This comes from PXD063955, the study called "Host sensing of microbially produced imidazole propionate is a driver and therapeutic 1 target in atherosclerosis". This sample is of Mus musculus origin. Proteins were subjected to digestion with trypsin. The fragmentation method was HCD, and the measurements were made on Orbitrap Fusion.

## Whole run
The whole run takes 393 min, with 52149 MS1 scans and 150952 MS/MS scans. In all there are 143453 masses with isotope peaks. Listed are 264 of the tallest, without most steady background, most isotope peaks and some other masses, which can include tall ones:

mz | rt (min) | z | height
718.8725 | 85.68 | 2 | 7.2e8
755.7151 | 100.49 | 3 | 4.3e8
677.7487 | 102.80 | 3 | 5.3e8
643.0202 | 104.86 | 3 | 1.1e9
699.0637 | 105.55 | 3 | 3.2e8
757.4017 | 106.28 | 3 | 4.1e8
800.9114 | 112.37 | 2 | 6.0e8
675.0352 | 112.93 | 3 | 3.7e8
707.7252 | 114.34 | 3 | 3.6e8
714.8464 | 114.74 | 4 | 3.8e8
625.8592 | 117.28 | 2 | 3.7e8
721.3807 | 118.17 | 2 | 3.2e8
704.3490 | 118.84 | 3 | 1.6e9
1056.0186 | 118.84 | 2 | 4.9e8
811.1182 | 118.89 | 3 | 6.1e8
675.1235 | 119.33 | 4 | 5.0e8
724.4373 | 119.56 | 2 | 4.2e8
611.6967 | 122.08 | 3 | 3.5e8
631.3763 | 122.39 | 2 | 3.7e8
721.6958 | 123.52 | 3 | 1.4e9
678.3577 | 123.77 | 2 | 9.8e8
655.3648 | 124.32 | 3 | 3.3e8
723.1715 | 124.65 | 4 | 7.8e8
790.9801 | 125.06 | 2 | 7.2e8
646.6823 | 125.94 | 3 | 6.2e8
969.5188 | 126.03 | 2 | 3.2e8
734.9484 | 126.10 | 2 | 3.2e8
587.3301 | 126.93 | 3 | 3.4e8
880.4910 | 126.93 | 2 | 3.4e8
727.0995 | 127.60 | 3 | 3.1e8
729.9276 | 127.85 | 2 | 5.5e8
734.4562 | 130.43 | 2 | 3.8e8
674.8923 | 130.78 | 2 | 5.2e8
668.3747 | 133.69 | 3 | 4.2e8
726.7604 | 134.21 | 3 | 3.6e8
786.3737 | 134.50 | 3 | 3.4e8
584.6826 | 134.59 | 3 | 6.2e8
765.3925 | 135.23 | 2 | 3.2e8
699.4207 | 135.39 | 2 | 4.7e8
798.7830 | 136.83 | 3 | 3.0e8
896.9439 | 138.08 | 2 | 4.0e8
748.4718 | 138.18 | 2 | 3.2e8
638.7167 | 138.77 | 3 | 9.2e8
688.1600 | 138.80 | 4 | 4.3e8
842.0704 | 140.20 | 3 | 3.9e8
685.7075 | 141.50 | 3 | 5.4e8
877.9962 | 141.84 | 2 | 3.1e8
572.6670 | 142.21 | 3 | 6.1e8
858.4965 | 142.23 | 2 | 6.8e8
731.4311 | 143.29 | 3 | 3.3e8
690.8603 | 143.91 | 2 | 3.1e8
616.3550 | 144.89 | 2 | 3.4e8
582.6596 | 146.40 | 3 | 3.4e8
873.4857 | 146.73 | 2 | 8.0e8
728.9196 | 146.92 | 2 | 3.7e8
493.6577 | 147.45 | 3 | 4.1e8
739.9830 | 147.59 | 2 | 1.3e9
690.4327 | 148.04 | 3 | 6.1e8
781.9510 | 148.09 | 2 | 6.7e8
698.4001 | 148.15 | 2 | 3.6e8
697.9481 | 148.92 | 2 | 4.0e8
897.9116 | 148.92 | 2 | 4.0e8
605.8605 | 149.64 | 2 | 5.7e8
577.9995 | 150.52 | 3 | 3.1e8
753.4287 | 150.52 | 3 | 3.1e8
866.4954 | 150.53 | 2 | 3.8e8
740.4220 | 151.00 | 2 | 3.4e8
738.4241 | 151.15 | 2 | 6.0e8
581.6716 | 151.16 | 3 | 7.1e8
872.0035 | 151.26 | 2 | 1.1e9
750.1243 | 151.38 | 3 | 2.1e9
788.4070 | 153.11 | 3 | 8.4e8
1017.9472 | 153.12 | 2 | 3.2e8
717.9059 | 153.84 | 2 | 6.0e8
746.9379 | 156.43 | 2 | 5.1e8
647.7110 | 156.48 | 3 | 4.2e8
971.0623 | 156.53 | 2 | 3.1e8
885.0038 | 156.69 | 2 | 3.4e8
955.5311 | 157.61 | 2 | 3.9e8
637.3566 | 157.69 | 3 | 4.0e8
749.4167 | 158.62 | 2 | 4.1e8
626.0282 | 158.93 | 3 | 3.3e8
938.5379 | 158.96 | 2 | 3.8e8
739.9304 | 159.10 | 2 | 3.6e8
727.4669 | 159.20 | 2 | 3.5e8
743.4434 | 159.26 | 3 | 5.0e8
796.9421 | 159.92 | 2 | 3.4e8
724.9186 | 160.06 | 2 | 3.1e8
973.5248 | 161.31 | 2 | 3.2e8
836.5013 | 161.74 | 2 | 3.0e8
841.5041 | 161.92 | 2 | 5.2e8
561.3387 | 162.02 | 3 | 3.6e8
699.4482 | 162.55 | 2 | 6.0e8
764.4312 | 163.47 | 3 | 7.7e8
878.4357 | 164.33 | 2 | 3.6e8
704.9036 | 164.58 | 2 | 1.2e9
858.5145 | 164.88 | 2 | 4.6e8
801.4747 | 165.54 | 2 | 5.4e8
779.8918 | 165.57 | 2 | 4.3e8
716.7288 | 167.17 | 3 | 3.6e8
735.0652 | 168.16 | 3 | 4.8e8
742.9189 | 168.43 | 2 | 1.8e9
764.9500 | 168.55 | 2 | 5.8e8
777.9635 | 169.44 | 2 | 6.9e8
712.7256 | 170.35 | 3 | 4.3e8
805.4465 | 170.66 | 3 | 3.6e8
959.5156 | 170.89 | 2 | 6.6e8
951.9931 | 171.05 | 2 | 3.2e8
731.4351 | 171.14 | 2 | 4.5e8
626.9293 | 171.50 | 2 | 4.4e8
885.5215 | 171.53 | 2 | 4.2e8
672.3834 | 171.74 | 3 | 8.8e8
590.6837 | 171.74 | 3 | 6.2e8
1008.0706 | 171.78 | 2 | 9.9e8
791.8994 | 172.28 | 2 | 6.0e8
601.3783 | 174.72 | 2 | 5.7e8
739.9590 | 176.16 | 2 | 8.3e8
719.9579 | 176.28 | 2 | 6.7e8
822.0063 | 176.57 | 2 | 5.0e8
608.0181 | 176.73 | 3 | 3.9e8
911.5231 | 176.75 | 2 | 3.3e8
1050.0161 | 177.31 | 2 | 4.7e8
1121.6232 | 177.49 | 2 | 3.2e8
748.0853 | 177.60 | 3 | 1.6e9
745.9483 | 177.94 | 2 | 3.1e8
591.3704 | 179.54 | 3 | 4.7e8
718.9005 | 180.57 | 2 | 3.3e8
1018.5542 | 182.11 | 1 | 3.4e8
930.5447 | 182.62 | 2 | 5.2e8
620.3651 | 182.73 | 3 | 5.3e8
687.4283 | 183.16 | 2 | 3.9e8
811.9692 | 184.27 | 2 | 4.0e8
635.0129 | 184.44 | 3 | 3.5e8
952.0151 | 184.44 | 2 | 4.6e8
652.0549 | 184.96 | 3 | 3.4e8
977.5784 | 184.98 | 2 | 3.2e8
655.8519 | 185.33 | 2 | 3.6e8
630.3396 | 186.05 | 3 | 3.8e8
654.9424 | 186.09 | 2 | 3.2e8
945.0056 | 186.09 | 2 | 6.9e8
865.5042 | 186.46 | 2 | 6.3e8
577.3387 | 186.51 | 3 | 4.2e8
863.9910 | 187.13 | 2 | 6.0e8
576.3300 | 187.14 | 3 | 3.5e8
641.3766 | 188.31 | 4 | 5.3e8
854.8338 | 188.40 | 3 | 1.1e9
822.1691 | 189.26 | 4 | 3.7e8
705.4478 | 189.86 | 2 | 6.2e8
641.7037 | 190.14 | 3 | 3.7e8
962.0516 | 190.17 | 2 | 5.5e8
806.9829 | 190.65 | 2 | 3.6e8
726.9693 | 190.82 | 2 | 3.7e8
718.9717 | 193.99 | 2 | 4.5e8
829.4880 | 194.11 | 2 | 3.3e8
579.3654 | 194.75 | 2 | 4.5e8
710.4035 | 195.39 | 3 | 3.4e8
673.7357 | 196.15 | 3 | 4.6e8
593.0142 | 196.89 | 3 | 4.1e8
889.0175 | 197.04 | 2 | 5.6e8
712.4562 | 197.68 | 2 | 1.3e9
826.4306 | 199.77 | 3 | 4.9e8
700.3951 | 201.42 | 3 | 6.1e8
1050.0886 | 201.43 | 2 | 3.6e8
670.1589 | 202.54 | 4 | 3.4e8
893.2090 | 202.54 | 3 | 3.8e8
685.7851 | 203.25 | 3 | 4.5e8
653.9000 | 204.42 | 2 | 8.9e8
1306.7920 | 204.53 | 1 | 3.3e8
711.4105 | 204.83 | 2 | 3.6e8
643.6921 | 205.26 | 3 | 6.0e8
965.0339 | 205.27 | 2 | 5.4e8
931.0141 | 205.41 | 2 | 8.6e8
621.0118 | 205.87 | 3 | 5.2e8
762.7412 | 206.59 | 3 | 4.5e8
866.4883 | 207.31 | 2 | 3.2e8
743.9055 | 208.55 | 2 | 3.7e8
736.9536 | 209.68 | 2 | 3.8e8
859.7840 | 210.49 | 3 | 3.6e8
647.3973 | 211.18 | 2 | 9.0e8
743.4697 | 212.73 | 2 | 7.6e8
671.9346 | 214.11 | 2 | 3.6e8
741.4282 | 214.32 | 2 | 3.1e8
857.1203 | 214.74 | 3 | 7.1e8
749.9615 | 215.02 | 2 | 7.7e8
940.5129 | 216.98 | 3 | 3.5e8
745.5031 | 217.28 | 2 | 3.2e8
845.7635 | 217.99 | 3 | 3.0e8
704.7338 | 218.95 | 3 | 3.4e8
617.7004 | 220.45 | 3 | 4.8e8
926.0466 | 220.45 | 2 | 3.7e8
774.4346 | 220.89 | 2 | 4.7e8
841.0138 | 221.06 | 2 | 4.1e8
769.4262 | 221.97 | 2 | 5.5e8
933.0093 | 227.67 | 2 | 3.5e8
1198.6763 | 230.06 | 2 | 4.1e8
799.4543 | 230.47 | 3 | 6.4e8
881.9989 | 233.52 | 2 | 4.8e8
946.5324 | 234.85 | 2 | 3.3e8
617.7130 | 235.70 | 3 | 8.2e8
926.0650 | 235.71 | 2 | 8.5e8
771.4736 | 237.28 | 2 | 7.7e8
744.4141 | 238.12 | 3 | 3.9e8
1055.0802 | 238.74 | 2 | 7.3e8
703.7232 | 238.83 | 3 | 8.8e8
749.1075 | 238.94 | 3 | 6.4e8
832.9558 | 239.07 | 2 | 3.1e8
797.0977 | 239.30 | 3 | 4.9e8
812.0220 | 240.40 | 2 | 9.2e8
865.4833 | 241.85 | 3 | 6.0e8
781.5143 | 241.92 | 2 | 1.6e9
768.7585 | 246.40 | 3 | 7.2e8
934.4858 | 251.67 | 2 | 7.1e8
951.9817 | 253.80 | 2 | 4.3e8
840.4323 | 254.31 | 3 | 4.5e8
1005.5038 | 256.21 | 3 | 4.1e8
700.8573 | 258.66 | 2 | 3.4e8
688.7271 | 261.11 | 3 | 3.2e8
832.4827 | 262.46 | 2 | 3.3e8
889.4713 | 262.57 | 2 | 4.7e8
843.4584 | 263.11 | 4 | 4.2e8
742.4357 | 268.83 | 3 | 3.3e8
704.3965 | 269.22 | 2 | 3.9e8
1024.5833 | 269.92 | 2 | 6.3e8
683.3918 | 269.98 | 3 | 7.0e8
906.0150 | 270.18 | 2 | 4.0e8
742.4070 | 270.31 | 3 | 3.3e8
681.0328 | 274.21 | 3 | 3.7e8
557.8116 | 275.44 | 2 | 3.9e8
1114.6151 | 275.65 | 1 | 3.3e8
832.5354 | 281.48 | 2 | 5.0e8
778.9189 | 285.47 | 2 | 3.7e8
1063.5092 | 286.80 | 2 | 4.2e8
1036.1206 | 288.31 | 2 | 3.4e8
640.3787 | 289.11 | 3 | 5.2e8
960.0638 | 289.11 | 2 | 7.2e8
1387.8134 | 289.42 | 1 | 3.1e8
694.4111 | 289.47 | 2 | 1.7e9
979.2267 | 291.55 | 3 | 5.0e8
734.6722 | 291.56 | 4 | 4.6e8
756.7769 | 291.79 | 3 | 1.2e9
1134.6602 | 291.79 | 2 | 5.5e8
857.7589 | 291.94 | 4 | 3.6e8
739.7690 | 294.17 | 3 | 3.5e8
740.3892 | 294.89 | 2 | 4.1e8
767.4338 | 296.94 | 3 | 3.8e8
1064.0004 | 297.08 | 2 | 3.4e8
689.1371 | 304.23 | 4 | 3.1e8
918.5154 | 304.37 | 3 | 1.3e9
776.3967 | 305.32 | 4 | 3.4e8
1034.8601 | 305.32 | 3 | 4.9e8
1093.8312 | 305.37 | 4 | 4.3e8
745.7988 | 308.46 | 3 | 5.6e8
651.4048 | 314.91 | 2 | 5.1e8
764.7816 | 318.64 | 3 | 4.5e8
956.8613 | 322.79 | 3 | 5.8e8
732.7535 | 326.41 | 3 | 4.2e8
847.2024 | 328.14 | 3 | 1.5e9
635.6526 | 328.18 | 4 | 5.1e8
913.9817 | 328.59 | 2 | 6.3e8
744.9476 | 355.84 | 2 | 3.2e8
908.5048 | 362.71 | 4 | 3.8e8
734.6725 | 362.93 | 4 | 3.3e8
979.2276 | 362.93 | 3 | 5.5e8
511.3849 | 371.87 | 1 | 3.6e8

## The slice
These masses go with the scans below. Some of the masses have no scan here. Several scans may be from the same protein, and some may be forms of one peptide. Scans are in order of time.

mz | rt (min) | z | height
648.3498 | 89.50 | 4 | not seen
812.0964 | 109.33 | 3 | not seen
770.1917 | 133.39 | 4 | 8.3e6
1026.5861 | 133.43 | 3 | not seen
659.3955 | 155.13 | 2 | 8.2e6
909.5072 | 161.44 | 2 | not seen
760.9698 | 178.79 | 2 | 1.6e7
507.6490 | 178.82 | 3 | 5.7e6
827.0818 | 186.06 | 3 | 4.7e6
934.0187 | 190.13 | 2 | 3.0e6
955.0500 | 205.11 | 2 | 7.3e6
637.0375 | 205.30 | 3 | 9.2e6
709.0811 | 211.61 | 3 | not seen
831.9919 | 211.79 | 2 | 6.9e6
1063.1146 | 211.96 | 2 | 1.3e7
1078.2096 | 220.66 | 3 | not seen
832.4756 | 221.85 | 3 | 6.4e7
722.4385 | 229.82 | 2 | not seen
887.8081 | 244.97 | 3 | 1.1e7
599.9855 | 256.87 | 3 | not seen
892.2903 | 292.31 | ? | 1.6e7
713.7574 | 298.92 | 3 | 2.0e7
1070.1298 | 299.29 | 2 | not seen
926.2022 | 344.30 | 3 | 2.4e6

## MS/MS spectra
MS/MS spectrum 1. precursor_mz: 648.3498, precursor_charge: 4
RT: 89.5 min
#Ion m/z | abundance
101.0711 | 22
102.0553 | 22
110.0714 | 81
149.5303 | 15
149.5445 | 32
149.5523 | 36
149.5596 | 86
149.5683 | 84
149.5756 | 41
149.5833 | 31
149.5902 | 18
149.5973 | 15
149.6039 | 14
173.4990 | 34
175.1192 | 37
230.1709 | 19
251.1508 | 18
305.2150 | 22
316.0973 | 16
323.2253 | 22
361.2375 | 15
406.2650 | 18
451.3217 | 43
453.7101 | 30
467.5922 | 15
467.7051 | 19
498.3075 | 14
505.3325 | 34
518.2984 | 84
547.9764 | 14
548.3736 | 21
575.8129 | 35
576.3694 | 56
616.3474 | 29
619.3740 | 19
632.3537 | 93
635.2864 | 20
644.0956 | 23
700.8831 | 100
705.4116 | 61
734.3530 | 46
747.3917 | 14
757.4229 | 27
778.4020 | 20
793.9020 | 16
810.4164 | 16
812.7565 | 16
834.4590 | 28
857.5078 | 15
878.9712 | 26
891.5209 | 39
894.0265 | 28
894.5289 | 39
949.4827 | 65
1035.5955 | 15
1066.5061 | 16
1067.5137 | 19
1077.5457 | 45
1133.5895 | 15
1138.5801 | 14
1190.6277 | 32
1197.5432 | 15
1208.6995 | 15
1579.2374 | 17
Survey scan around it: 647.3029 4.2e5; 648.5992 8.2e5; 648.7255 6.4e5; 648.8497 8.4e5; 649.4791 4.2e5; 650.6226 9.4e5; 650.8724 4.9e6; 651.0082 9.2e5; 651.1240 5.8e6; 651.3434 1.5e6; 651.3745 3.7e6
Peptide call: (tmtpro)-TVAEEDQLHLDGQENK(tmtpro)R
Match confidence: secure
Explained peaks: 101.0711 -> imm(Q), 102.0553 -> imm(E), 110.0714 -> imm(H), 175.1192 -> y1, 251.1508 -> internal LH, 305.2150 -> cleaved tag, 361.2375 -> y3 2+, 406.2650 -> b1, 467.5922 -> y9 3+, 505.3325 -> b2, 518.2984 -> y6 2+, 547.9764 -> y11 3+, 548.3736 -> a3, 575.8129 -> y7 2+, 576.3694 -> b3, 632.3537 -> y8 2+, 644.0956 -> prec-NH3 4+, 700.8831 -> y9 2+, 705.4116 -> b4, 757.4229 -> y10 2+, 778.4020 -> b11 2+, 834.4590 -> b5, 878.9712 -> y12 2+, 949.4827 -> b6, 1035.5955 -> y6, 1077.5457 -> b7, 1133.5895 -> y7-NH3, 1190.6277 -> b8

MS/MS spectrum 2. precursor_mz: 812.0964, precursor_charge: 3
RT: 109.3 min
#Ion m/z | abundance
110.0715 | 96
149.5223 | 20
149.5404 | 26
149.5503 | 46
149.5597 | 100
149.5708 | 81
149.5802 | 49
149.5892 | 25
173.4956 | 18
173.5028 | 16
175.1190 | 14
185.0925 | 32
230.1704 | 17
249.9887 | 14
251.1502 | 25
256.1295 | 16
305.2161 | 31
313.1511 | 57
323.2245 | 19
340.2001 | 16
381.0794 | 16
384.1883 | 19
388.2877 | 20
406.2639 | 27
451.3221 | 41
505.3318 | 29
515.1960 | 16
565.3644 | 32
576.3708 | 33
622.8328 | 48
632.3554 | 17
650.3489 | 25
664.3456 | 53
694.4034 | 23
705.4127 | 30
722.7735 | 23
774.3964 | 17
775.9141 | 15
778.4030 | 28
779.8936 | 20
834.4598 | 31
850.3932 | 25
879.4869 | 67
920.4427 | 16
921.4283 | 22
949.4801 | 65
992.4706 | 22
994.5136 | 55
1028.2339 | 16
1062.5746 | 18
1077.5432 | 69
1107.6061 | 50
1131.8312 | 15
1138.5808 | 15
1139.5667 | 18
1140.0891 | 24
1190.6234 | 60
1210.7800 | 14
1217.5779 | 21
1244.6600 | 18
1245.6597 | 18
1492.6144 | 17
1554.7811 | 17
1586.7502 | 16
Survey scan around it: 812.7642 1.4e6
Compared with scan 1, the neutral mass is about 156.10 Da lighter. Shared peaks include that scan's b2, b3, b4, b5, b6, b7, b8 and b11 2+. Moved by the same mass, divided by the ion's charge: scan 1's y6 to 879.4869 (y5 here), y9 2+ to 622.8328 (y8 2+ here).
Peptide call: (tmtpro)-TVAEEDQLHLDGQENK(tmtpro)
Match confidence: secure
Explained peaks: 110.0715 -> imm(H), 251.1502 -> internal LH, 305.2161 -> cleaved tag, 406.2639 -> b1, 451.3221 -> y1, 505.3318 -> b2, 565.3644 -> y2, 576.3708 -> b3, 622.8328 -> y8 2+, 664.3456 -> b9 2+, 694.4034 -> y3, 705.4127 -> b4, 778.4030 -> b11 2+, 834.4598 -> b5, 879.4869 -> y5, 949.4801 -> b6, 994.5136 -> y6, 1077.5432 -> b7, 1107.6061 -> y7, 1190.6234 -> b8, 1244.6600 -> y8, 1245.6597 -> y8 isotope

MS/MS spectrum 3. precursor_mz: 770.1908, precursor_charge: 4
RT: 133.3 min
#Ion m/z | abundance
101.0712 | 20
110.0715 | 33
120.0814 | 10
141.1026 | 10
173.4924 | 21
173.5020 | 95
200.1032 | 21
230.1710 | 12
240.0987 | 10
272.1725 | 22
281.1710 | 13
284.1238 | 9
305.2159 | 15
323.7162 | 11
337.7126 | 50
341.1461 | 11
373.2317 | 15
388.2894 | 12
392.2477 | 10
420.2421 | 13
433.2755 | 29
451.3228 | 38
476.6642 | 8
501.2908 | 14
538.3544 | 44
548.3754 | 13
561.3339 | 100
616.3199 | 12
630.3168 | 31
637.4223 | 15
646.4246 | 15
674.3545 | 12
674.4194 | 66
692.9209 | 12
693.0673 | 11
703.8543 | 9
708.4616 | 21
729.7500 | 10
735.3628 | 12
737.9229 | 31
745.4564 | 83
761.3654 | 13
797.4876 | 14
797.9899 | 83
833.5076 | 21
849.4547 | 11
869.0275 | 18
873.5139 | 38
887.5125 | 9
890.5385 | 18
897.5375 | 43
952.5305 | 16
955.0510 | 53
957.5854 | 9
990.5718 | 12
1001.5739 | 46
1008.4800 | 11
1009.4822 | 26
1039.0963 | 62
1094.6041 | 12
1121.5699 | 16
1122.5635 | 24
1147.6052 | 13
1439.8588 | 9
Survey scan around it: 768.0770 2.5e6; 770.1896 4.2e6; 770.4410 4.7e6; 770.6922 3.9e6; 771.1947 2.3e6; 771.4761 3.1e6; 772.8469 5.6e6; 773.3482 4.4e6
Peptide call: (tmtpro)-QQLAQQPAN(deam)GAAPLK(tmtpro)EDAVSK(tmtpro)
Match confidence: secure
Explained peaks: 101.0712 -> imm(Q), 200.1032 -> internal AQ, 284.1238 -> internal PAN(deam), 305.2159 -> cleaved tag, 341.1461 -> internal PAN(deam)G, 433.2755 -> b1, 451.3228 -> y1, 538.3544 -> y2, 561.3339 -> b2, 637.4223 -> y3, 646.4246 -> a3, 674.4194 -> b3, 692.9209 -> y7 2+, 693.0673 -> y15 3+, 708.4616 -> y4, 745.4564 -> b4, 797.9899 -> y9 2+, 833.5076 -> y10 2+, 869.0275 -> y11 2+, 873.5139 -> b5, 897.5375 -> y12 2+, 952.5305 -> y6, 955.0510 -> y13 2+, 990.5718 -> y14 2+, 1001.5739 -> b6, 1039.0963 -> y15 2+, 1094.6041 -> y16-NH3 2+

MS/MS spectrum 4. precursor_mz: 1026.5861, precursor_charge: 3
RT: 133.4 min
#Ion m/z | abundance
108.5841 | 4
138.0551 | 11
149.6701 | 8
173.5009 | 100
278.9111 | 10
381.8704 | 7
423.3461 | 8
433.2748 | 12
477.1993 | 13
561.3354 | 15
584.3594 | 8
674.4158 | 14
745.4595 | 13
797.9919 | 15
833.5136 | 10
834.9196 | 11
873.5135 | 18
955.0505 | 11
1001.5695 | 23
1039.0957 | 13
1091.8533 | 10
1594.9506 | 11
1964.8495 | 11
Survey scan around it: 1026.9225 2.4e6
The same neutral mass as scan 3, in a different charge state and at about the same time. Recurring here: scan 3's b3, b4, b5, b6, y9 2+, y10 2+, y13 2+ and y15 2+.
Peptide call: (tmtpro)-QQLAQQPAN(deam)GAAPLK(tmtpro)EDAVSK(tmtpro)
Match confidence: probable
Explained peaks: 433.2748 -> b1, 561.3354 -> b2, 674.4158 -> b3, 745.4595 -> b4, 797.9919 -> y9 2+, 833.5136 -> y10 2+, 873.5135 -> b5, 955.0505 -> y13 2+, 1001.5695 -> b6, 1039.0957 -> y15 2+, 1594.9506 -> y9

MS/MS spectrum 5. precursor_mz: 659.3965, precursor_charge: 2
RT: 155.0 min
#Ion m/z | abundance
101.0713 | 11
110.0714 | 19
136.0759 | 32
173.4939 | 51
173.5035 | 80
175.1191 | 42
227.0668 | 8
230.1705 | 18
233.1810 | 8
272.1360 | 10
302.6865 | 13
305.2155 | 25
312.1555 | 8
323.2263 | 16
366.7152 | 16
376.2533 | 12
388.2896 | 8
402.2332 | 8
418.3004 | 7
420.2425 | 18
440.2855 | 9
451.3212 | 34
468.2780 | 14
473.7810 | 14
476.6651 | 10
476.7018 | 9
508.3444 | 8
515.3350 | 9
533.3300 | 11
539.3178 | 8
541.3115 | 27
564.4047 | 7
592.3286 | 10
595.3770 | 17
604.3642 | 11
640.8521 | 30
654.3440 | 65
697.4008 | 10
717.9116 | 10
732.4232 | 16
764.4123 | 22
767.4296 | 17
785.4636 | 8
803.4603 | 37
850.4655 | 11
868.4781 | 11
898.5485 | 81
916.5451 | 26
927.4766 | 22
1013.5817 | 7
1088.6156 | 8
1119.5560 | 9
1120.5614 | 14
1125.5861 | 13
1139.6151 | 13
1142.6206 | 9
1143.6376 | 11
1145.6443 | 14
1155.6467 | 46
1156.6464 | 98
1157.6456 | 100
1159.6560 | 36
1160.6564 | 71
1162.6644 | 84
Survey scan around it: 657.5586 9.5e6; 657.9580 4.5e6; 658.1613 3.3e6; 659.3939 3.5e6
Peptide call: (tmtpro)-DLAQALINR
Match confidence: secure
Explained peaks: 101.0713 -> imm(Q), 175.1191 -> y1, 272.1360 -> y2-NH3, 305.2155 -> cleaved tag, 420.2425 -> b1, 515.3350 -> y4, 533.3300 -> b2, 604.3642 -> b3, 697.4008 -> y6-NH3, 732.4232 -> b4, 785.4636 -> y7, 803.4603 -> b5, 898.5485 -> y8, 916.5451 -> b6

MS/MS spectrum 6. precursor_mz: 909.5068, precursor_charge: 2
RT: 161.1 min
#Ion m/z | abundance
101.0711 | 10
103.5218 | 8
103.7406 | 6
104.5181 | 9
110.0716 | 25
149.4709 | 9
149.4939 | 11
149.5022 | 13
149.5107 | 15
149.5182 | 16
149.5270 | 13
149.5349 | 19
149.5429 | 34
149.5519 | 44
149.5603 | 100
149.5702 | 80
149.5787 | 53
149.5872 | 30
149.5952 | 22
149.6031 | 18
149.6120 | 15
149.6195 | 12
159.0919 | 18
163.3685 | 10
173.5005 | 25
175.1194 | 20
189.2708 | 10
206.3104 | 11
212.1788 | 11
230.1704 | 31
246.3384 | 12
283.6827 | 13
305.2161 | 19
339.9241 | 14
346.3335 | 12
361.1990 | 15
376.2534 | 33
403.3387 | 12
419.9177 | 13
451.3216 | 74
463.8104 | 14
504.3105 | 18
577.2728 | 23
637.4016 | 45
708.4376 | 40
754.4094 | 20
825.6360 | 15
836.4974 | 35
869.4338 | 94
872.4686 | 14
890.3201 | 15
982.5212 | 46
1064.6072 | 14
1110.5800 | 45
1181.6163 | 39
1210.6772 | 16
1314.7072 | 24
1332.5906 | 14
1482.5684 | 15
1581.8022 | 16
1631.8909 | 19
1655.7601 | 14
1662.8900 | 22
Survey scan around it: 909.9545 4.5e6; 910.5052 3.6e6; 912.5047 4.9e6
Peptide call: (tmtpro)-AQSYDIQAWK(tmtpro)
Match confidence: secure
Explained peaks: 101.0711 -> imm(Q), 159.0919 -> imm(W), 305.2161 -> cleaved tag, 376.2534 -> b1, 451.3216 -> y1, 504.3105 -> b2, 637.4016 -> y2, 708.4376 -> y3, 754.4094 -> b4, 836.4974 -> y4, 869.4338 -> b5, 982.5212 -> b6, 1064.6072 -> y6, 1110.5800 -> b7, 1181.6163 -> b8, 1314.7072 -> y8

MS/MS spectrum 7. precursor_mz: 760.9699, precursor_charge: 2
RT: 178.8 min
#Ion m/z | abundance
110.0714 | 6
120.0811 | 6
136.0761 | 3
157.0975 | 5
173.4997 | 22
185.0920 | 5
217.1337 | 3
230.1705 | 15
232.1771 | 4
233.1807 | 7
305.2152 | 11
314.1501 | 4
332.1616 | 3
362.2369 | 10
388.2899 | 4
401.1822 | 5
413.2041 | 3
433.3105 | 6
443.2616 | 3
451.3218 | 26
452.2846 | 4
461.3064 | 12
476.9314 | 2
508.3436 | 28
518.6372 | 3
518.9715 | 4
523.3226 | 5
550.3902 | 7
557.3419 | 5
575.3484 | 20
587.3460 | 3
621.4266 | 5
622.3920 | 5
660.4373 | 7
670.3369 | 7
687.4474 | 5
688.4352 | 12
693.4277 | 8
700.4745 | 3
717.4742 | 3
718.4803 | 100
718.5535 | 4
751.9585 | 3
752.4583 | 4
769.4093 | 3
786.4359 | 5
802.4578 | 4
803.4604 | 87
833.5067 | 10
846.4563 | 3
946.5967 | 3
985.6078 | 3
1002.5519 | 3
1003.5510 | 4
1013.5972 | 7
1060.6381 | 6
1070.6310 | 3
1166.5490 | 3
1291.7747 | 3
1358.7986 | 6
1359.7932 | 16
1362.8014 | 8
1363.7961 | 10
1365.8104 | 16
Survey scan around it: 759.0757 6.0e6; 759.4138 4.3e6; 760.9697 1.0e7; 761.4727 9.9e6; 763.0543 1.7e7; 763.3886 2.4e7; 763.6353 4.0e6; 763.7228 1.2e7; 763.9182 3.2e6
Peptide call: (tmtpro)-GVNLDPLGK(tmtpro)
Match confidence: secure
Explained peaks: 305.2152 -> cleaved tag, 362.2369 -> b1, 433.3105 -> a2, 451.3218 -> y1, 461.3064 -> b2, 508.3436 -> y2, 557.3419 -> b3-H2O, 575.3484 -> b3, 621.4266 -> y3, 660.4373 -> a4, 688.4352 -> b4, 700.4745 -> y4-H2O, 718.4803 -> y4, 751.9585 -> prec-H2O 2+, 752.4583 -> prec-NH3 2+, 786.4359 -> b5-NH3, 803.4604 -> b5, 833.5067 -> y5, 946.5967 -> y6, 985.6078 -> a7, 1013.5972 -> b7, 1060.6381 -> y7, 1070.6310 -> b8

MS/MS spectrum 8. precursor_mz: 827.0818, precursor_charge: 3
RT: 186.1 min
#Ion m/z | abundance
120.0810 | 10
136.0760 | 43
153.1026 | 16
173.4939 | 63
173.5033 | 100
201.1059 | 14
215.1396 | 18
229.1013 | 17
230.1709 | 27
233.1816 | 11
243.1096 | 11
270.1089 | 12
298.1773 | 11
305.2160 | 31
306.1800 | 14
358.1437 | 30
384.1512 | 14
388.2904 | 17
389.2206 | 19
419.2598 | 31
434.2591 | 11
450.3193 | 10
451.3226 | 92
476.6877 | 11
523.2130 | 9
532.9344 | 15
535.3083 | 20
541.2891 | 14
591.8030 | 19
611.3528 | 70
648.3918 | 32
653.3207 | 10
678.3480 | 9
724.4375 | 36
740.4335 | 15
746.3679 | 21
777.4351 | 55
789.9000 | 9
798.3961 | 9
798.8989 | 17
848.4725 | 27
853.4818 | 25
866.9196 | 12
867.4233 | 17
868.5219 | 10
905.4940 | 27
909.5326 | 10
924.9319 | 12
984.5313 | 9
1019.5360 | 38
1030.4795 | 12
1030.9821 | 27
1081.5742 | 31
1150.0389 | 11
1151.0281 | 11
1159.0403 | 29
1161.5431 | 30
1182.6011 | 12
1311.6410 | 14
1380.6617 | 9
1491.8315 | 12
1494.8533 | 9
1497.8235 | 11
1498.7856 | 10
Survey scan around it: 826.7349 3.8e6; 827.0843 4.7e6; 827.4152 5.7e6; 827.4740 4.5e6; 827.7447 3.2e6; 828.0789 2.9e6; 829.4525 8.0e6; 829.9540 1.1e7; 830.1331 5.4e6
Peptide call: (tmtpro)-ETLEAGNYESPMELC(cam)K(tmtpro)
Match confidence: secure
Explained peaks: 136.0760 -> imm(Y), 201.1059 -> internal PM-CO, 215.1396 -> internal TL, 229.1013 -> internal PM, 243.1096 -> internal AGN, 305.2160 -> cleaved tag, 306.1800 -> y2 2+, 358.1437 -> internal PME, 434.2591 -> b1, 451.3226 -> y1, 535.3083 -> b2, 541.2891 -> y6 2+, 611.3528 -> y2, 648.3918 -> b3, 724.4375 -> y3, 777.4351 -> b4, 848.4725 -> b5, 853.4818 -> y4, 905.4940 -> b6, 984.5313 -> y5, 1019.5360 -> b7, 1081.5742 -> y6, 1182.6011 -> b8, 1311.6410 -> b9, 1380.6617 -> b10-H2O

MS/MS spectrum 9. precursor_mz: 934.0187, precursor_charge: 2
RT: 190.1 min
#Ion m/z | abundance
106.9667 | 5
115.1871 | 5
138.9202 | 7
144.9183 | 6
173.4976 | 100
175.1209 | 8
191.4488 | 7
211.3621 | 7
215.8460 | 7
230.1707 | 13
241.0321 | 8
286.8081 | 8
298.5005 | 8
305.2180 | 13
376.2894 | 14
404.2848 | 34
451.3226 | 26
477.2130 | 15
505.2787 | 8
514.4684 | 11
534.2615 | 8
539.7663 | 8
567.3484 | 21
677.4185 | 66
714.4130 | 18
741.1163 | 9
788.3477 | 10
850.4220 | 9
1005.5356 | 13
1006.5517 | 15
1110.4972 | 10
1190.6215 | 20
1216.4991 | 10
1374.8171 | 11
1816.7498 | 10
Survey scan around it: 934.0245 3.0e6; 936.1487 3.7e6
Peptide call: (tmtpro)-VYFFGSGQPEK(tmtpro)
Match confidence: secure
Explained peaks: 305.2180 -> cleaved tag, 376.2894 -> a1, 404.2848 -> b1, 451.3226 -> y1, 567.3484 -> b2, 677.4185 -> y3, 714.4130 -> b3, 1005.5356 -> b6, 1006.5517 -> y7, 1190.6215 -> b8

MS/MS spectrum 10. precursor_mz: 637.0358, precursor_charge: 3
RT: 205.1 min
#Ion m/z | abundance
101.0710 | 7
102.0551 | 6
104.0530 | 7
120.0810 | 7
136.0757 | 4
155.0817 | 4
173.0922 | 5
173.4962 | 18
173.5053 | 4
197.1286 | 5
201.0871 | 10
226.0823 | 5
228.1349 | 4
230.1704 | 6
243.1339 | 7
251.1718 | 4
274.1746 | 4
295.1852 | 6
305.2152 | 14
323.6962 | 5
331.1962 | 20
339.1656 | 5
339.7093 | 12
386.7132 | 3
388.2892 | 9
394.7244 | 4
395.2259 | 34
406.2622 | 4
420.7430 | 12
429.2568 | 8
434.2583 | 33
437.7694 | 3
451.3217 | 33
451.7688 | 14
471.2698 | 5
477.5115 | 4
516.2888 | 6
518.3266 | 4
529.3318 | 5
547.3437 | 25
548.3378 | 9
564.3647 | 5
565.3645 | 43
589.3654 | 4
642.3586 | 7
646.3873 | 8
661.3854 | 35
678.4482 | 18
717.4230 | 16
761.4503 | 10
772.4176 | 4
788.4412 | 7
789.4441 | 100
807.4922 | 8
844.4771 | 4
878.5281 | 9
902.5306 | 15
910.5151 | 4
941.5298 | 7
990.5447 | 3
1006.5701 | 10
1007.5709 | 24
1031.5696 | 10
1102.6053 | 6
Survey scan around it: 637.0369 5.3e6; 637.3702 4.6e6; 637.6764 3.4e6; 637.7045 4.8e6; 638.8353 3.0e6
Peptide call: (tmtpro)-ELNQIEAELNK(tmtpro)
Match confidence: secure
Explained peaks: 101.0710 -> imm(Q), 102.0551 -> imm(E), 173.0922 -> internal EA-CO, 201.0871 -> internal EA, 228.1349 -> internal LN, 243.1339 -> internal IE, 305.2152 -> cleaved tag, 406.2622 -> a1, 434.2583 -> b1, 451.3217 -> y1, 529.3318 -> b2-H2O, 547.3437 -> b2, 548.3378 -> y2-NH3, 565.3645 -> y2, 661.3854 -> b3, 678.4482 -> y3, 761.4503 -> a4, 772.4176 -> b4-NH3, 789.4441 -> b4, 807.4922 -> y4, 878.5281 -> y5, 902.5306 -> b5, 990.5447 -> y6-NH3, 1007.5709 -> y6, 1031.5696 -> b6, 1102.6053 -> b7
Likely also present: (tmtpro)-AAAAGALAPGPLPDLAAR, charge 3, m/z 636.37; its peaks: 518.3266 -> b3, 589.3654 -> b4, 642.3586 -> y6, 646.3873 -> b5, 717.4230 -> b6, 1006.5701 -> y10

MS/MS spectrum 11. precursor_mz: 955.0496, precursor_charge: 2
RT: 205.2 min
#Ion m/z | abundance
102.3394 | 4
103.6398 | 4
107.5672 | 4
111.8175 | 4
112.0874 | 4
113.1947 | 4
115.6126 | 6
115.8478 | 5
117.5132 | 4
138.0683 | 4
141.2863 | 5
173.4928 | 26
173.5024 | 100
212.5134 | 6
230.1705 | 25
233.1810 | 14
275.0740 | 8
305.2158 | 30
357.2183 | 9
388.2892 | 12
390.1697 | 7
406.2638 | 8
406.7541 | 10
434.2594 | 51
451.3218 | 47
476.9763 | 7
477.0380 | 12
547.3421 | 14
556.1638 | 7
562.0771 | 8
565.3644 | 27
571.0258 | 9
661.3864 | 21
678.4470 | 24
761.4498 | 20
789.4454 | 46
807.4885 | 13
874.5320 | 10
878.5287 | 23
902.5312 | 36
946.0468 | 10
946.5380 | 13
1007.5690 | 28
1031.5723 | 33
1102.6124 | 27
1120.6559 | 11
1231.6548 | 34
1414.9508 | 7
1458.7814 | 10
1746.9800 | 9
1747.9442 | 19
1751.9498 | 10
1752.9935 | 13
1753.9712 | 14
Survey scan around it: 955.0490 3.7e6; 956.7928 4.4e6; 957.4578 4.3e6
Same neutral mass as scan 10, at another charge and at about the same time. Recurring here: that scan's b6, b7, y1, y2, y3, y4, y5 and y6.
Peptide call: (tmtpro)-ELNQIEAELNK(tmtpro)
Match confidence: secure
Explained peaks: 305.2158 -> cleaved tag, 406.2638 -> a1, 434.2594 -> b1, 451.3218 -> y1, 547.3421 -> b2, 565.3644 -> y2, 661.3864 -> b3, 678.4470 -> y3, 761.4498 -> a4, 789.4454 -> b4, 807.4885 -> y4, 874.5320 -> a5, 878.5287 -> y5, 902.5312 -> b5, 946.0468 -> prec-H2O 2+, 946.5380 -> prec-NH3 2+, 1007.5690 -> y6, 1031.5723 -> b6, 1102.6124 -> b7, 1120.6559 -> y7, 1231.6548 -> b8, 1458.7814 -> b10

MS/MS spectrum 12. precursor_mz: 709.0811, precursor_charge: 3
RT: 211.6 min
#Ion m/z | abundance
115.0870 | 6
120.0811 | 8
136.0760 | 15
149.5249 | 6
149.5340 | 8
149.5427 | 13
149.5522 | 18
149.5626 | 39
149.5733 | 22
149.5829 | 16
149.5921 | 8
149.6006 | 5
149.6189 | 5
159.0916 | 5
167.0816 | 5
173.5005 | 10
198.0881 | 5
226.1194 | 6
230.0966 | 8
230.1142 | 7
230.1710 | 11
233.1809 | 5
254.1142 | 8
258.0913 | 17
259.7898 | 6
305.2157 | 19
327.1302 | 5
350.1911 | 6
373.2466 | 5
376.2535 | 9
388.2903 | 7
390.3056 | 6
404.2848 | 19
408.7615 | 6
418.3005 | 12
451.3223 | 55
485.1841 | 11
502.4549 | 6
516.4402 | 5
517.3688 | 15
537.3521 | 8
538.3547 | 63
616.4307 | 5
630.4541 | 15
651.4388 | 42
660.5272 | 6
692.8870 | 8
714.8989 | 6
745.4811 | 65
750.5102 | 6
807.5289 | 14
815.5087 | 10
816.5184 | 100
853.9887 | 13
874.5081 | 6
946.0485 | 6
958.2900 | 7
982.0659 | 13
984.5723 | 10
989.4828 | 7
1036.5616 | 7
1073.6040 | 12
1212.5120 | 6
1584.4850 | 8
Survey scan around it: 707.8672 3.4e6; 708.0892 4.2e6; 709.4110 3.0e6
Peptide call: (tmtpro)-VLLDAPC(cam)SGTGVISK(tmtpro)
Match confidence: secure
Explained peaks: 230.0966 -> internal PC(cam)-CO, 258.0913 -> internal PC(cam), 305.2157 -> cleaved tag, 404.2848 -> b1, 451.3223 -> y1, 517.3688 -> b2, 538.3547 -> y2, 630.4541 -> b3, 651.4388 -> y3, 745.4811 -> b4, 750.5102 -> y4, 807.5289 -> y5, 816.5184 -> b5, 1073.6040 -> b7

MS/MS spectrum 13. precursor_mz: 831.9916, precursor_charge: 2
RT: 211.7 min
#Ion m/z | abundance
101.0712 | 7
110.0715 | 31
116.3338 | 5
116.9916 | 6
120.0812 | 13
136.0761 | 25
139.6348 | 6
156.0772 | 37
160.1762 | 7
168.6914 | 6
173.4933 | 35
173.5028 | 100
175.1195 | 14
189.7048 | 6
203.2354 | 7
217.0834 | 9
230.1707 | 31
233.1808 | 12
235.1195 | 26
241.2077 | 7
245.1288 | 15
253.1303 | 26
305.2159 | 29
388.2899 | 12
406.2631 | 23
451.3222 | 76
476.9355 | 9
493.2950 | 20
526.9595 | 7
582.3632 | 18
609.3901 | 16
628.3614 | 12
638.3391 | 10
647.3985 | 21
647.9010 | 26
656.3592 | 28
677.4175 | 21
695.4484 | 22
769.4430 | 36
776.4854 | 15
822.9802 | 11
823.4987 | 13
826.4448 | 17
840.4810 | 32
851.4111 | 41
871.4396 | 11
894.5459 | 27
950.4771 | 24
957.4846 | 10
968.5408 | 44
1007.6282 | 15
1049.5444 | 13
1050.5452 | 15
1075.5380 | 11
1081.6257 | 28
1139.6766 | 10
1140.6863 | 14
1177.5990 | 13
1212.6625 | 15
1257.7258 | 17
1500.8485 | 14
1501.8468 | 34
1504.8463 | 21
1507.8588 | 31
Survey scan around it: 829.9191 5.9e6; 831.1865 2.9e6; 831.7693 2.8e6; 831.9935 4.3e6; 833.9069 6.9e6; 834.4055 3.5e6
Peptide call: (tmtpro)-TSYIAQLMK(tmtpro)
Match confidence: secure
Explained peaks: 101.0712 -> imm(Q), 136.0761 -> imm(Y), 305.2159 -> cleaved tag, 406.2631 -> b1, 451.3222 -> y1, 493.2950 -> b2, 582.3632 -> y2, 628.3614 -> a3, 656.3592 -> b3, 695.4484 -> y3, 769.4430 -> b4, 823.4987 -> y4, 840.4810 -> b5, 894.5459 -> y5, 968.5408 -> b6, 1007.6282 -> y6, 1081.6257 -> b7, 1212.6625 -> b8, 1257.7258 -> y8

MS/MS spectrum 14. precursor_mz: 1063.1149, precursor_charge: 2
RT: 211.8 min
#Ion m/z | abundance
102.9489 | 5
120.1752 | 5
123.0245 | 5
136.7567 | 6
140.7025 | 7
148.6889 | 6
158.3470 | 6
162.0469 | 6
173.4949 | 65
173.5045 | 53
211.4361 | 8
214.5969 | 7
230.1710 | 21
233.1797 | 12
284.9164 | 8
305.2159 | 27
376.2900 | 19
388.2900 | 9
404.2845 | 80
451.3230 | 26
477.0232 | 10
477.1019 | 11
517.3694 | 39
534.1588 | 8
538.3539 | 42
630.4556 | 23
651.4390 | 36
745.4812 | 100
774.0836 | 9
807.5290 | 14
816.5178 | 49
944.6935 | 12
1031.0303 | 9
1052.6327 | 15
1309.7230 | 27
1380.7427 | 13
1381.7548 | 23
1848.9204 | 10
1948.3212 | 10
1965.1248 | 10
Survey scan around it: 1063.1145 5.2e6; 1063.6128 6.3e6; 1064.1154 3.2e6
The same neutral mass as scan 12, at another charge and at about the same time. The peaks in common include scan 12's b2, b3, b4, b5, y1, y2, y3 and y5.
Peptide call: (tmtpro)-VLLDAPC(cam)SGTGVISK(tmtpro)
Match confidence: secure
Explained peaks: 305.2159 -> cleaved tag, 376.2900 -> a1, 404.2845 -> b1, 451.3230 -> y1, 517.3694 -> b2, 538.3539 -> y2, 630.4556 -> b3, 651.4390 -> y3, 745.4812 -> b4, 807.5290 -> y5, 816.5178 -> b5, 1052.6327 -> y8, 1309.7230 -> y10, 1380.7427 -> y11

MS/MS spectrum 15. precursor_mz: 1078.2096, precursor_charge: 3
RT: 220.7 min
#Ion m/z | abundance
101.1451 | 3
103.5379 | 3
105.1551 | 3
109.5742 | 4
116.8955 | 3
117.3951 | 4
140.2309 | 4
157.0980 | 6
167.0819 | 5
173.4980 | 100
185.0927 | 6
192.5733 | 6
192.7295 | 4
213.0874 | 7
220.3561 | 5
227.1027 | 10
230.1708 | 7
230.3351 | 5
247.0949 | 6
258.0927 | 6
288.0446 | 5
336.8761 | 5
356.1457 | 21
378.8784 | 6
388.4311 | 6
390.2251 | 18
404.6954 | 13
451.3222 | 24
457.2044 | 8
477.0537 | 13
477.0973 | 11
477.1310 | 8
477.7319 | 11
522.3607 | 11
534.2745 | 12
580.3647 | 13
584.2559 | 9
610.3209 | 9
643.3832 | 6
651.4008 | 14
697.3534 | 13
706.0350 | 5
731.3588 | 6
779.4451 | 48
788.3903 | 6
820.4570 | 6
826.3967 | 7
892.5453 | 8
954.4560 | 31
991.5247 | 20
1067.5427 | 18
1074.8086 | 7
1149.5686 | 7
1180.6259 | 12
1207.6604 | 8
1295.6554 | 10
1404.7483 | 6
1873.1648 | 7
Peptide call: (tmtpro)-SSMSEQILDTTLSSPSSNAPDPC(cam)AK(tmtpro) with an M+1 precursor
Match confidence: probable
Explained peaks: 390.2251 -> y4 2+, 451.3222 -> y1, 457.2044 -> internal PSSNA, 522.3607 -> y2, 610.3209 -> b3, 697.3534 -> b4, 779.4451 -> y4, 826.3967 -> b5, 954.4560 -> b6, 991.5247 -> y6, 1067.5427 -> b7, 1180.6259 -> b8, 1295.6554 -> b9

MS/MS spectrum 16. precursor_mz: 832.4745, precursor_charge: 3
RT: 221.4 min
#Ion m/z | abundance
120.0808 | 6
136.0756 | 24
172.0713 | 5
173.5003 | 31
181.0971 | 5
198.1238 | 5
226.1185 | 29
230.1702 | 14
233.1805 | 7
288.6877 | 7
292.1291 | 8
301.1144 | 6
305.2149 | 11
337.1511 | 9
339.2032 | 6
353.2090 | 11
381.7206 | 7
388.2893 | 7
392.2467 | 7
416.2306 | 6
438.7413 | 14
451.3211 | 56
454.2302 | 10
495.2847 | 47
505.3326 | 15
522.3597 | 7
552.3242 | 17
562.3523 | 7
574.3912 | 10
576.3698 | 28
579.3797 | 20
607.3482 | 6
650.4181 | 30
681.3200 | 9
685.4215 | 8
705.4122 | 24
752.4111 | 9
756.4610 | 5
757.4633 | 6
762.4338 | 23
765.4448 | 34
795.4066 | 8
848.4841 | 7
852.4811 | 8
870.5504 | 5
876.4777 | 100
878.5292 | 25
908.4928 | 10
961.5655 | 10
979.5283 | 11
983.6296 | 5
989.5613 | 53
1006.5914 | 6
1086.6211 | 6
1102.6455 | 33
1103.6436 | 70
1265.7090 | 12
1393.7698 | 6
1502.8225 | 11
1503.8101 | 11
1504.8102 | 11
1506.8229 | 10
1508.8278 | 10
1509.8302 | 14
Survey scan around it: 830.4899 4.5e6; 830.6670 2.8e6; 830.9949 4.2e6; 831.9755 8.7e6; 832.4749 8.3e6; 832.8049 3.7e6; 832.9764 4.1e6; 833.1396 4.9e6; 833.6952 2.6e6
Peptide call: (tmtpro)-TVQEARGTFYTARQQK(tmtpro) with an M+3 precursor
Match confidence: uncertain
Explained peaks: 120.0808 -> imm(F), 136.0756 -> imm(Y), 305.2149 -> cleaved tag, 451.3211 -> y1, 495.2847 -> b6 2+, 505.3326 -> b2, 562.3523 -> y2-NH3, 579.3797 -> y2, 752.4111 -> y10 2+, 762.4338 -> b4, 989.5613 -> b6, 1503.8101 -> y10, 1504.8102 -> y10 isotope

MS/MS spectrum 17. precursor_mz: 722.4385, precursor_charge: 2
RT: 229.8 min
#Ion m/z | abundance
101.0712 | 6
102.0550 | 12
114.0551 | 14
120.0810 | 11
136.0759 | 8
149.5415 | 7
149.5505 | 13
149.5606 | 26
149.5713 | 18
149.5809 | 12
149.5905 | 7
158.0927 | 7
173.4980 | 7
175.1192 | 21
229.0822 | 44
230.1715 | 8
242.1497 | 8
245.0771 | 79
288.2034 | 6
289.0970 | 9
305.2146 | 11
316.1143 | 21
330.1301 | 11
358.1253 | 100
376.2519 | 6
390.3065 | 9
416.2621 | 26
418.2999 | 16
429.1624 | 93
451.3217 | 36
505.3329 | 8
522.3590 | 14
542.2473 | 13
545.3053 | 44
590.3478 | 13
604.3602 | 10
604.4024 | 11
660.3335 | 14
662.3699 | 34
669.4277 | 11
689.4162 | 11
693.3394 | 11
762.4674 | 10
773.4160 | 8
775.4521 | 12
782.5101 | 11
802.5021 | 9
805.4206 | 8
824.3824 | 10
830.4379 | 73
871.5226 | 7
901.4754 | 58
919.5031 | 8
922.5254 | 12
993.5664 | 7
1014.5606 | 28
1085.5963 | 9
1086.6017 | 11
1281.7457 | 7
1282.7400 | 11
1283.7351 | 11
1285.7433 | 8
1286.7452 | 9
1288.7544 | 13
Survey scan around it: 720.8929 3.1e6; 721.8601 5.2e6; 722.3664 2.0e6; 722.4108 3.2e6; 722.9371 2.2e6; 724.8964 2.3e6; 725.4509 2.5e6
Peptide call: (tmtpro)-VEELFAK(tmtpro)
Match confidence: uncertain
Explained peaks: 102.0550 -> imm(E), 120.0810 -> imm(F), 305.2146 -> cleaved tag, 451.3217 -> y1, 505.3329 -> a2, 522.3590 -> y2, 662.3699 -> b3, 669.4277 -> y3, 775.4521 -> b4, 782.5101 -> y4, 922.5254 -> b5, 993.5664 -> b6

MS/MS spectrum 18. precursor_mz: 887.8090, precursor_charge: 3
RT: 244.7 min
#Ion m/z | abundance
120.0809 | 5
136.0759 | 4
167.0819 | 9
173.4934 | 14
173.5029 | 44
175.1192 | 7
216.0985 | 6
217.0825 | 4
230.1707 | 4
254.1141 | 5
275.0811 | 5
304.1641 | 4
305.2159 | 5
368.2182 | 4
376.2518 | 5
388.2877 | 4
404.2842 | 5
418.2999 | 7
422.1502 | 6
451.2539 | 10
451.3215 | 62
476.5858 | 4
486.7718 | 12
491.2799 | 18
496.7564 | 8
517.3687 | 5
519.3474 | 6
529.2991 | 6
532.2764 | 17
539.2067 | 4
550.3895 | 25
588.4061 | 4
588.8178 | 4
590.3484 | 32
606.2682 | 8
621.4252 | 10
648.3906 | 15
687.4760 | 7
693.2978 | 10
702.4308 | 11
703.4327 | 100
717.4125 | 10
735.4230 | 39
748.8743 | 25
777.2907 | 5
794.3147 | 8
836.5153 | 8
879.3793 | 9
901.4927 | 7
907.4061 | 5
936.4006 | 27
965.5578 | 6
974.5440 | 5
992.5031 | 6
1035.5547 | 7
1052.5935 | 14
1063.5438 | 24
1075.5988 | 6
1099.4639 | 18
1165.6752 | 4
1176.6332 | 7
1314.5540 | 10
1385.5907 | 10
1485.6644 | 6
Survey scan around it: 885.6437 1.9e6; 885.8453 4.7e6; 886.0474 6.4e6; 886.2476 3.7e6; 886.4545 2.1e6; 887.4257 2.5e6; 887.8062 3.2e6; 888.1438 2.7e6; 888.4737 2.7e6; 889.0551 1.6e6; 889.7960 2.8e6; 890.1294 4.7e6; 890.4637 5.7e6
Peptide call: (tmtpro)-ADVLPSSTC(cam)NFLSETNAVK(tmtpro)
Match confidence: secure
Explained peaks: 120.0809 -> imm(F), 305.2159 -> cleaved tag, 376.2518 -> b1, 422.1502 -> internal C(cam)NF, 451.3215 -> y1, 491.2799 -> b2, 550.3895 -> y2, 590.3484 -> b3, 621.4252 -> y3, 703.4327 -> b4, 836.5153 -> y5, 965.5578 -> y6, 974.5440 -> b7, 1052.5935 -> y7, 1075.5988 -> b8, 1165.6752 -> y8

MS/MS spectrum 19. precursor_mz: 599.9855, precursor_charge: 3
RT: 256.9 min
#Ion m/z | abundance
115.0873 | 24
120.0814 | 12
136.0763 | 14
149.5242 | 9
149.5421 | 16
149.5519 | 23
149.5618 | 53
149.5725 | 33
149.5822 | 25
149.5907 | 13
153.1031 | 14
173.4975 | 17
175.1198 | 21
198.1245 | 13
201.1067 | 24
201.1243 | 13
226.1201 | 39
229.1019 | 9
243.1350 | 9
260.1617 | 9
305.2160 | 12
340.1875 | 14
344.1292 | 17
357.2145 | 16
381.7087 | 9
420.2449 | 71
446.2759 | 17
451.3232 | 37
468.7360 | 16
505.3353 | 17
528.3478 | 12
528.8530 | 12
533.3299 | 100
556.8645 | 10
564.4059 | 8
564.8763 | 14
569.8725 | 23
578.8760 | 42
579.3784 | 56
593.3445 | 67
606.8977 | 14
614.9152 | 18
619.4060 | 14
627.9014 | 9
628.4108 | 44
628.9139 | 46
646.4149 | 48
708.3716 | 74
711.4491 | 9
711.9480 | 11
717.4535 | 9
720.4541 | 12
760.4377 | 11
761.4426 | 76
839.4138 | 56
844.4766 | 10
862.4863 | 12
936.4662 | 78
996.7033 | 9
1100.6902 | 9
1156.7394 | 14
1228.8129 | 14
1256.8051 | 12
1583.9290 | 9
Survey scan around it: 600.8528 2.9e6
Peptide call: (tmtpro)-DIIDTPMDFATVR
Match confidence: secure
Explained peaks: 120.0814 -> imm(F), 175.1198 -> y1, 201.1067 -> internal PM-CO, 201.1243 -> internal TV, 229.1019 -> internal PM, 305.2160 -> cleaved tag, 344.1292 -> internal PMD, 420.2449 -> b1, 446.2759 -> y4, 468.7360 -> y8 2+, 505.3353 -> a2, 533.3299 -> b2, 593.3445 -> y5, 646.4149 -> b3, 708.3716 -> y6, 761.4426 -> b4, 839.4138 -> y7, 844.4766 -> b5-H2O, 862.4863 -> b5, 936.4662 -> y8

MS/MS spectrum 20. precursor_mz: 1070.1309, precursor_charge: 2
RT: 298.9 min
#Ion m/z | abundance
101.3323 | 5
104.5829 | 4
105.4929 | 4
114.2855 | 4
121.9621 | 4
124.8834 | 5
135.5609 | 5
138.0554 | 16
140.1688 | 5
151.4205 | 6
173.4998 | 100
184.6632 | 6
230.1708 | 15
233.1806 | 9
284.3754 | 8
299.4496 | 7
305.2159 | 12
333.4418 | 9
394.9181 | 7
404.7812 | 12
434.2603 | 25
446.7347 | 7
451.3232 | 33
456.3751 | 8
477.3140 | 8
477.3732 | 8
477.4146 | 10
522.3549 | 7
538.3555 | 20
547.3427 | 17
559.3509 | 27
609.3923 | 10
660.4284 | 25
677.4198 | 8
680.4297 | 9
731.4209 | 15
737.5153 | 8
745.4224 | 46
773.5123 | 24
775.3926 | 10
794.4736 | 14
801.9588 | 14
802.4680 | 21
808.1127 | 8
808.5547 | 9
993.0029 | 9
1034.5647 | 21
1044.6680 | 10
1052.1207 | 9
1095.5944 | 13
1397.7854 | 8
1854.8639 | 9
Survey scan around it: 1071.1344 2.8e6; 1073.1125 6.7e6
Peptide call: (tmtpro)-ELLLSAIDSVNAASK(tmtpro)
Match confidence: secure
Explained peaks: 305.2159 -> cleaved tag, 434.2603 -> b1, 451.3232 -> y1, 538.3555 -> y2, 547.3427 -> b2, 609.3923 -> y3, 660.4284 -> b3, 680.4297 -> y4, 731.4209 -> y12-H2O 2+, 773.5123 -> b4, 794.4736 -> y5, 1044.6680 -> b7, 1095.5944 -> y8

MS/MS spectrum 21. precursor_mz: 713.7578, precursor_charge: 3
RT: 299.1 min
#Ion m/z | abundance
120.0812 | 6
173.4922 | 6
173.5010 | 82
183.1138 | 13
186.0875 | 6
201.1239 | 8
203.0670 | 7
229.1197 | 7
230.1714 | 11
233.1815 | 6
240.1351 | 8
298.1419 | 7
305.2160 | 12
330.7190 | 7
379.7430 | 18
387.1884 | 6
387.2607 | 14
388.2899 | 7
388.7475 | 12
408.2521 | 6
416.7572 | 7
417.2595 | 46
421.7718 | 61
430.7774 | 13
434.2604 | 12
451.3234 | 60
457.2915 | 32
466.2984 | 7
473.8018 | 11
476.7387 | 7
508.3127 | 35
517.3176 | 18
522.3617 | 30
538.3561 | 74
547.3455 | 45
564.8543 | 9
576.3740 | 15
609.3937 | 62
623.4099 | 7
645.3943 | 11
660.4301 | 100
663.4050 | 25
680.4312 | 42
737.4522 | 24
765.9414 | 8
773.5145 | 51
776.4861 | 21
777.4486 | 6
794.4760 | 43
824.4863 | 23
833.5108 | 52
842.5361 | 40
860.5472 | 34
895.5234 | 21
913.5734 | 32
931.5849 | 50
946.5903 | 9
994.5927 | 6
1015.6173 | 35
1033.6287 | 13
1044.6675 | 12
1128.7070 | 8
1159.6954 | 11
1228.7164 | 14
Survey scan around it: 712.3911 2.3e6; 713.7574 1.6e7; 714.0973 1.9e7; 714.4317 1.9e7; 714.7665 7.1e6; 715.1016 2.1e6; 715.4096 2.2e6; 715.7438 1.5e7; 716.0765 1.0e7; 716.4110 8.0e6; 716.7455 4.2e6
The same neutral mass as scan 20, in a different charge state and at about the same time. The peaks in common include that scan's b3, b4, b7, y1, y2, y3, y4 and y5.
Peptide call: (tmtpro)-ELLLSAIDSVNAASK(tmtpro)
Match confidence: secure
Explained peaks: 183.1138 -> internal LS-H2O, 186.0875 -> internal NA, 201.1239 -> internal LS, 203.0670 -> internal DS, 229.1197 -> internal ID, 305.2160 -> cleaved tag, 387.1884 -> internal SAID, 434.2604 -> b1, 451.3234 -> y1, 538.3561 -> y2, 547.3455 -> b2, 609.3937 -> y3, 660.4301 -> b3, 663.4050 -> y4-NH3, 680.4312 -> y4, 773.5145 -> b4, 777.4486 -> y5-NH3, 794.4760 -> y5, 842.5361 -> b5-H2O, 860.5472 -> b5, 913.5734 -> b6-H2O, 931.5849 -> b6, 1044.6675 -> b7, 1159.6954 -> b8, 1228.7164 -> b9-H2O
Likely also present: (tmtpro)-SLASLGLSLVASGGTAK(tmtpro), charge 3, m/z 714.10; its peaks: 522.3617 -> y2, 576.3740 -> b3, 623.4099 -> y3, 737.4522 -> y5, 776.4861 -> b5, 824.4863 -> y6, 833.5108 -> b6, 895.5234 -> y7, 946.5903 -> b7, 994.5927 -> y8, 1033.6287 -> b8

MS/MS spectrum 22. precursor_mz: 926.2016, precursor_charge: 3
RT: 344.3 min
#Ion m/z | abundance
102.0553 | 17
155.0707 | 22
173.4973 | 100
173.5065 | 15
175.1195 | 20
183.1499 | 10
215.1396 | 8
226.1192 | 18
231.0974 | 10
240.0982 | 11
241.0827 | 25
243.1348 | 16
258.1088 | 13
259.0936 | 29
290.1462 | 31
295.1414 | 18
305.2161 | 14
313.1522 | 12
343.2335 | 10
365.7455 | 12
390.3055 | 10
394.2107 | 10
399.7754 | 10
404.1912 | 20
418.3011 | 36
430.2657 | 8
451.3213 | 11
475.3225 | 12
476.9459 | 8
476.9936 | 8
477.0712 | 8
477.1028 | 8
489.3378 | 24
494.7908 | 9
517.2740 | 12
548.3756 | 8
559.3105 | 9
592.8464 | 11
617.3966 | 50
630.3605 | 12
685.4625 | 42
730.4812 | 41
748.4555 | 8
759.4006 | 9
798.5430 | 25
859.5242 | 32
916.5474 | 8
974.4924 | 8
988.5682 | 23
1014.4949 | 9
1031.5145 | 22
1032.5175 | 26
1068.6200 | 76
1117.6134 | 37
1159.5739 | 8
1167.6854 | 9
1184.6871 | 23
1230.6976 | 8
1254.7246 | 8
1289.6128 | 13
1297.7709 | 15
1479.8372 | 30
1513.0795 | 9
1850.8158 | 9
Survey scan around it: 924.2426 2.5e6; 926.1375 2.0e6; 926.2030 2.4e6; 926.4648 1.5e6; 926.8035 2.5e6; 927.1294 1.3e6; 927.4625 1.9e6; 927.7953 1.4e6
Peptide call: (tmtpro)-LGPLLEQEIPQSVPGVQTLLGAGR
Match confidence: probable
Explained peaks: 102.0553 -> imm(E), 175.1195 -> y1, 295.1414 -> internal PQS-H2O, 305.2161 -> cleaved tag, 313.1522 -> internal PQS, 390.3055 -> a1, 418.3011 -> b1, 475.3225 -> b2, 685.4625 -> b4, 798.5430 -> b5, 1068.6200 -> y11, 1167.6854 -> y12, 1184.6871 -> b8, 1254.7246 -> y13, 1297.7709 -> b9, 1479.8372 -> y15
Likely also present: (tmtpro)-IAQLEEELEEEQGNTELINDR, charge 3, m/z 926.13; its peaks: 290.1462 -> y2, 404.1912 -> y3, 489.3378 -> b2, 517.2740 -> y4, 617.3966 -> b3, 630.3605 -> y5, 730.4812 -> b4, 759.4006 -> y6, 859.5242 -> b5, 974.4924 -> y8, 988.5682 -> b6, 1031.5145 -> y9, 1117.6134 -> b7, 1159.5739 -> y10, 1230.6976 -> b8

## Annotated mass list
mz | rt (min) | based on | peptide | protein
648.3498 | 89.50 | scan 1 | (tmtpro)-TVAEEDQLHLDGQENK(tmtpro)R | Pom121
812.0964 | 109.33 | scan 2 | (tmtpro)-TVAEEDQLHLDGQENK(tmtpro) | Pom121
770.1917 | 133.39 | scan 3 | (tmtpro)-QQLAQQPAN(deam)GAAPLK(tmtpro)EDAVSK(tmtpro) | Nop2
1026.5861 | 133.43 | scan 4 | (tmtpro)-QQLAQQPAN(deam)GAAPLK(tmtpro)EDAVSK(tmtpro) | Nop2
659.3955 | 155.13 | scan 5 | (tmtpro)-DLAQALINR | a variant or close relative of Nop2
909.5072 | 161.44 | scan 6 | (tmtpro)-AQSYDIQAWK(tmtpro) | Phip
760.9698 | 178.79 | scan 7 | (tmtpro)-GVNLDPLGK(tmtpro) | Nop2
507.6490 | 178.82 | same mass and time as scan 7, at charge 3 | (tmtpro)-GVNLDPLGK(tmtpro) | Nop2
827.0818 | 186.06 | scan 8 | (tmtpro)-ETLEAGNYESPMELC(cam)K(tmtpro) | Phip
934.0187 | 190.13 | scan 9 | (tmtpro)-VYFFGSGQPEK(tmtpro) | Phip
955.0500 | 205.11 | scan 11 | (tmtpro)-ELNQIEAELNK(tmtpro) | Nup188
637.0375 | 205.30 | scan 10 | (tmtpro)-ELNQIEAELNK(tmtpro) | Nup188
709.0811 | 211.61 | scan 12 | (tmtpro)-VLLDAPC(cam)SGTGVISK(tmtpro) | Nop2
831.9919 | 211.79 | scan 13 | (tmtpro)-TSYIAQLMK(tmtpro) | Nop2
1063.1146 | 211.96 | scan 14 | (tmtpro)-VLLDAPC(cam)SGTGVISK(tmtpro) | Nop2
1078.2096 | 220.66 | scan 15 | (tmtpro)-SSMSEQILDTTLSSPSSNAPDPC(cam)AK(tmtpro) with an M+1 precursor | Pom121
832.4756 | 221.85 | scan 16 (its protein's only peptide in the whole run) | (tmtpro)-TVQEARGTFYTARQQK(tmtpro) with an M+3 precursor (only a guess) | Ank3, if the peptide is right (rests on one peptide)
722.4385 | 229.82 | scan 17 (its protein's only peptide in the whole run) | (tmtpro)-VEELFAK(tmtpro) (only a guess) | Rbbp8nl, if the peptide is right (rests on one peptide)
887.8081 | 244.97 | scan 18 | (tmtpro)-ADVLPSSTC(cam)NFLSETNAVK(tmtpro) | Phip
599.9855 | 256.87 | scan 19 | (tmtpro)-DIIDTPMDFATVR | Phip
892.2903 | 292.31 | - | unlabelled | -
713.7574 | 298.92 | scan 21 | (tmtpro)-ELLLSAIDSVNAASK(tmtpro) | Nop2
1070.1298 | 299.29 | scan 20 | (tmtpro)-ELLLSAIDSVNAASK(tmtpro) | Nop2
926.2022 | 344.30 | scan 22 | (tmtpro)-LGPLLEQEIPQSVPGVQTLLGAGR | Phip

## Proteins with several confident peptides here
- Scans 1, 2 and 15: 3 peptides of Nuclear envelope pore membrane protein POM 121 (Pom121, Q8K3Z9). These scans cover residues 260-284 and 298-314 of its 1200 residues.
- Scans 3, 4, 5, 7, 12, 13, 14, 20 and 21: 6 peptides of 28S rRNA (cytosine-C(5))-methyltransferase (Nop2, Q922K7) or of its close relatives.
- Scans 6, 8, 9, 18, 19 and 22: 6 peptides of PH-interacting protein (Phip, Q8VDD9). These scans cover residues 82-105, 347-357, 1313-1322, 1355-1383 and 1684-1702 of its 1821 residues.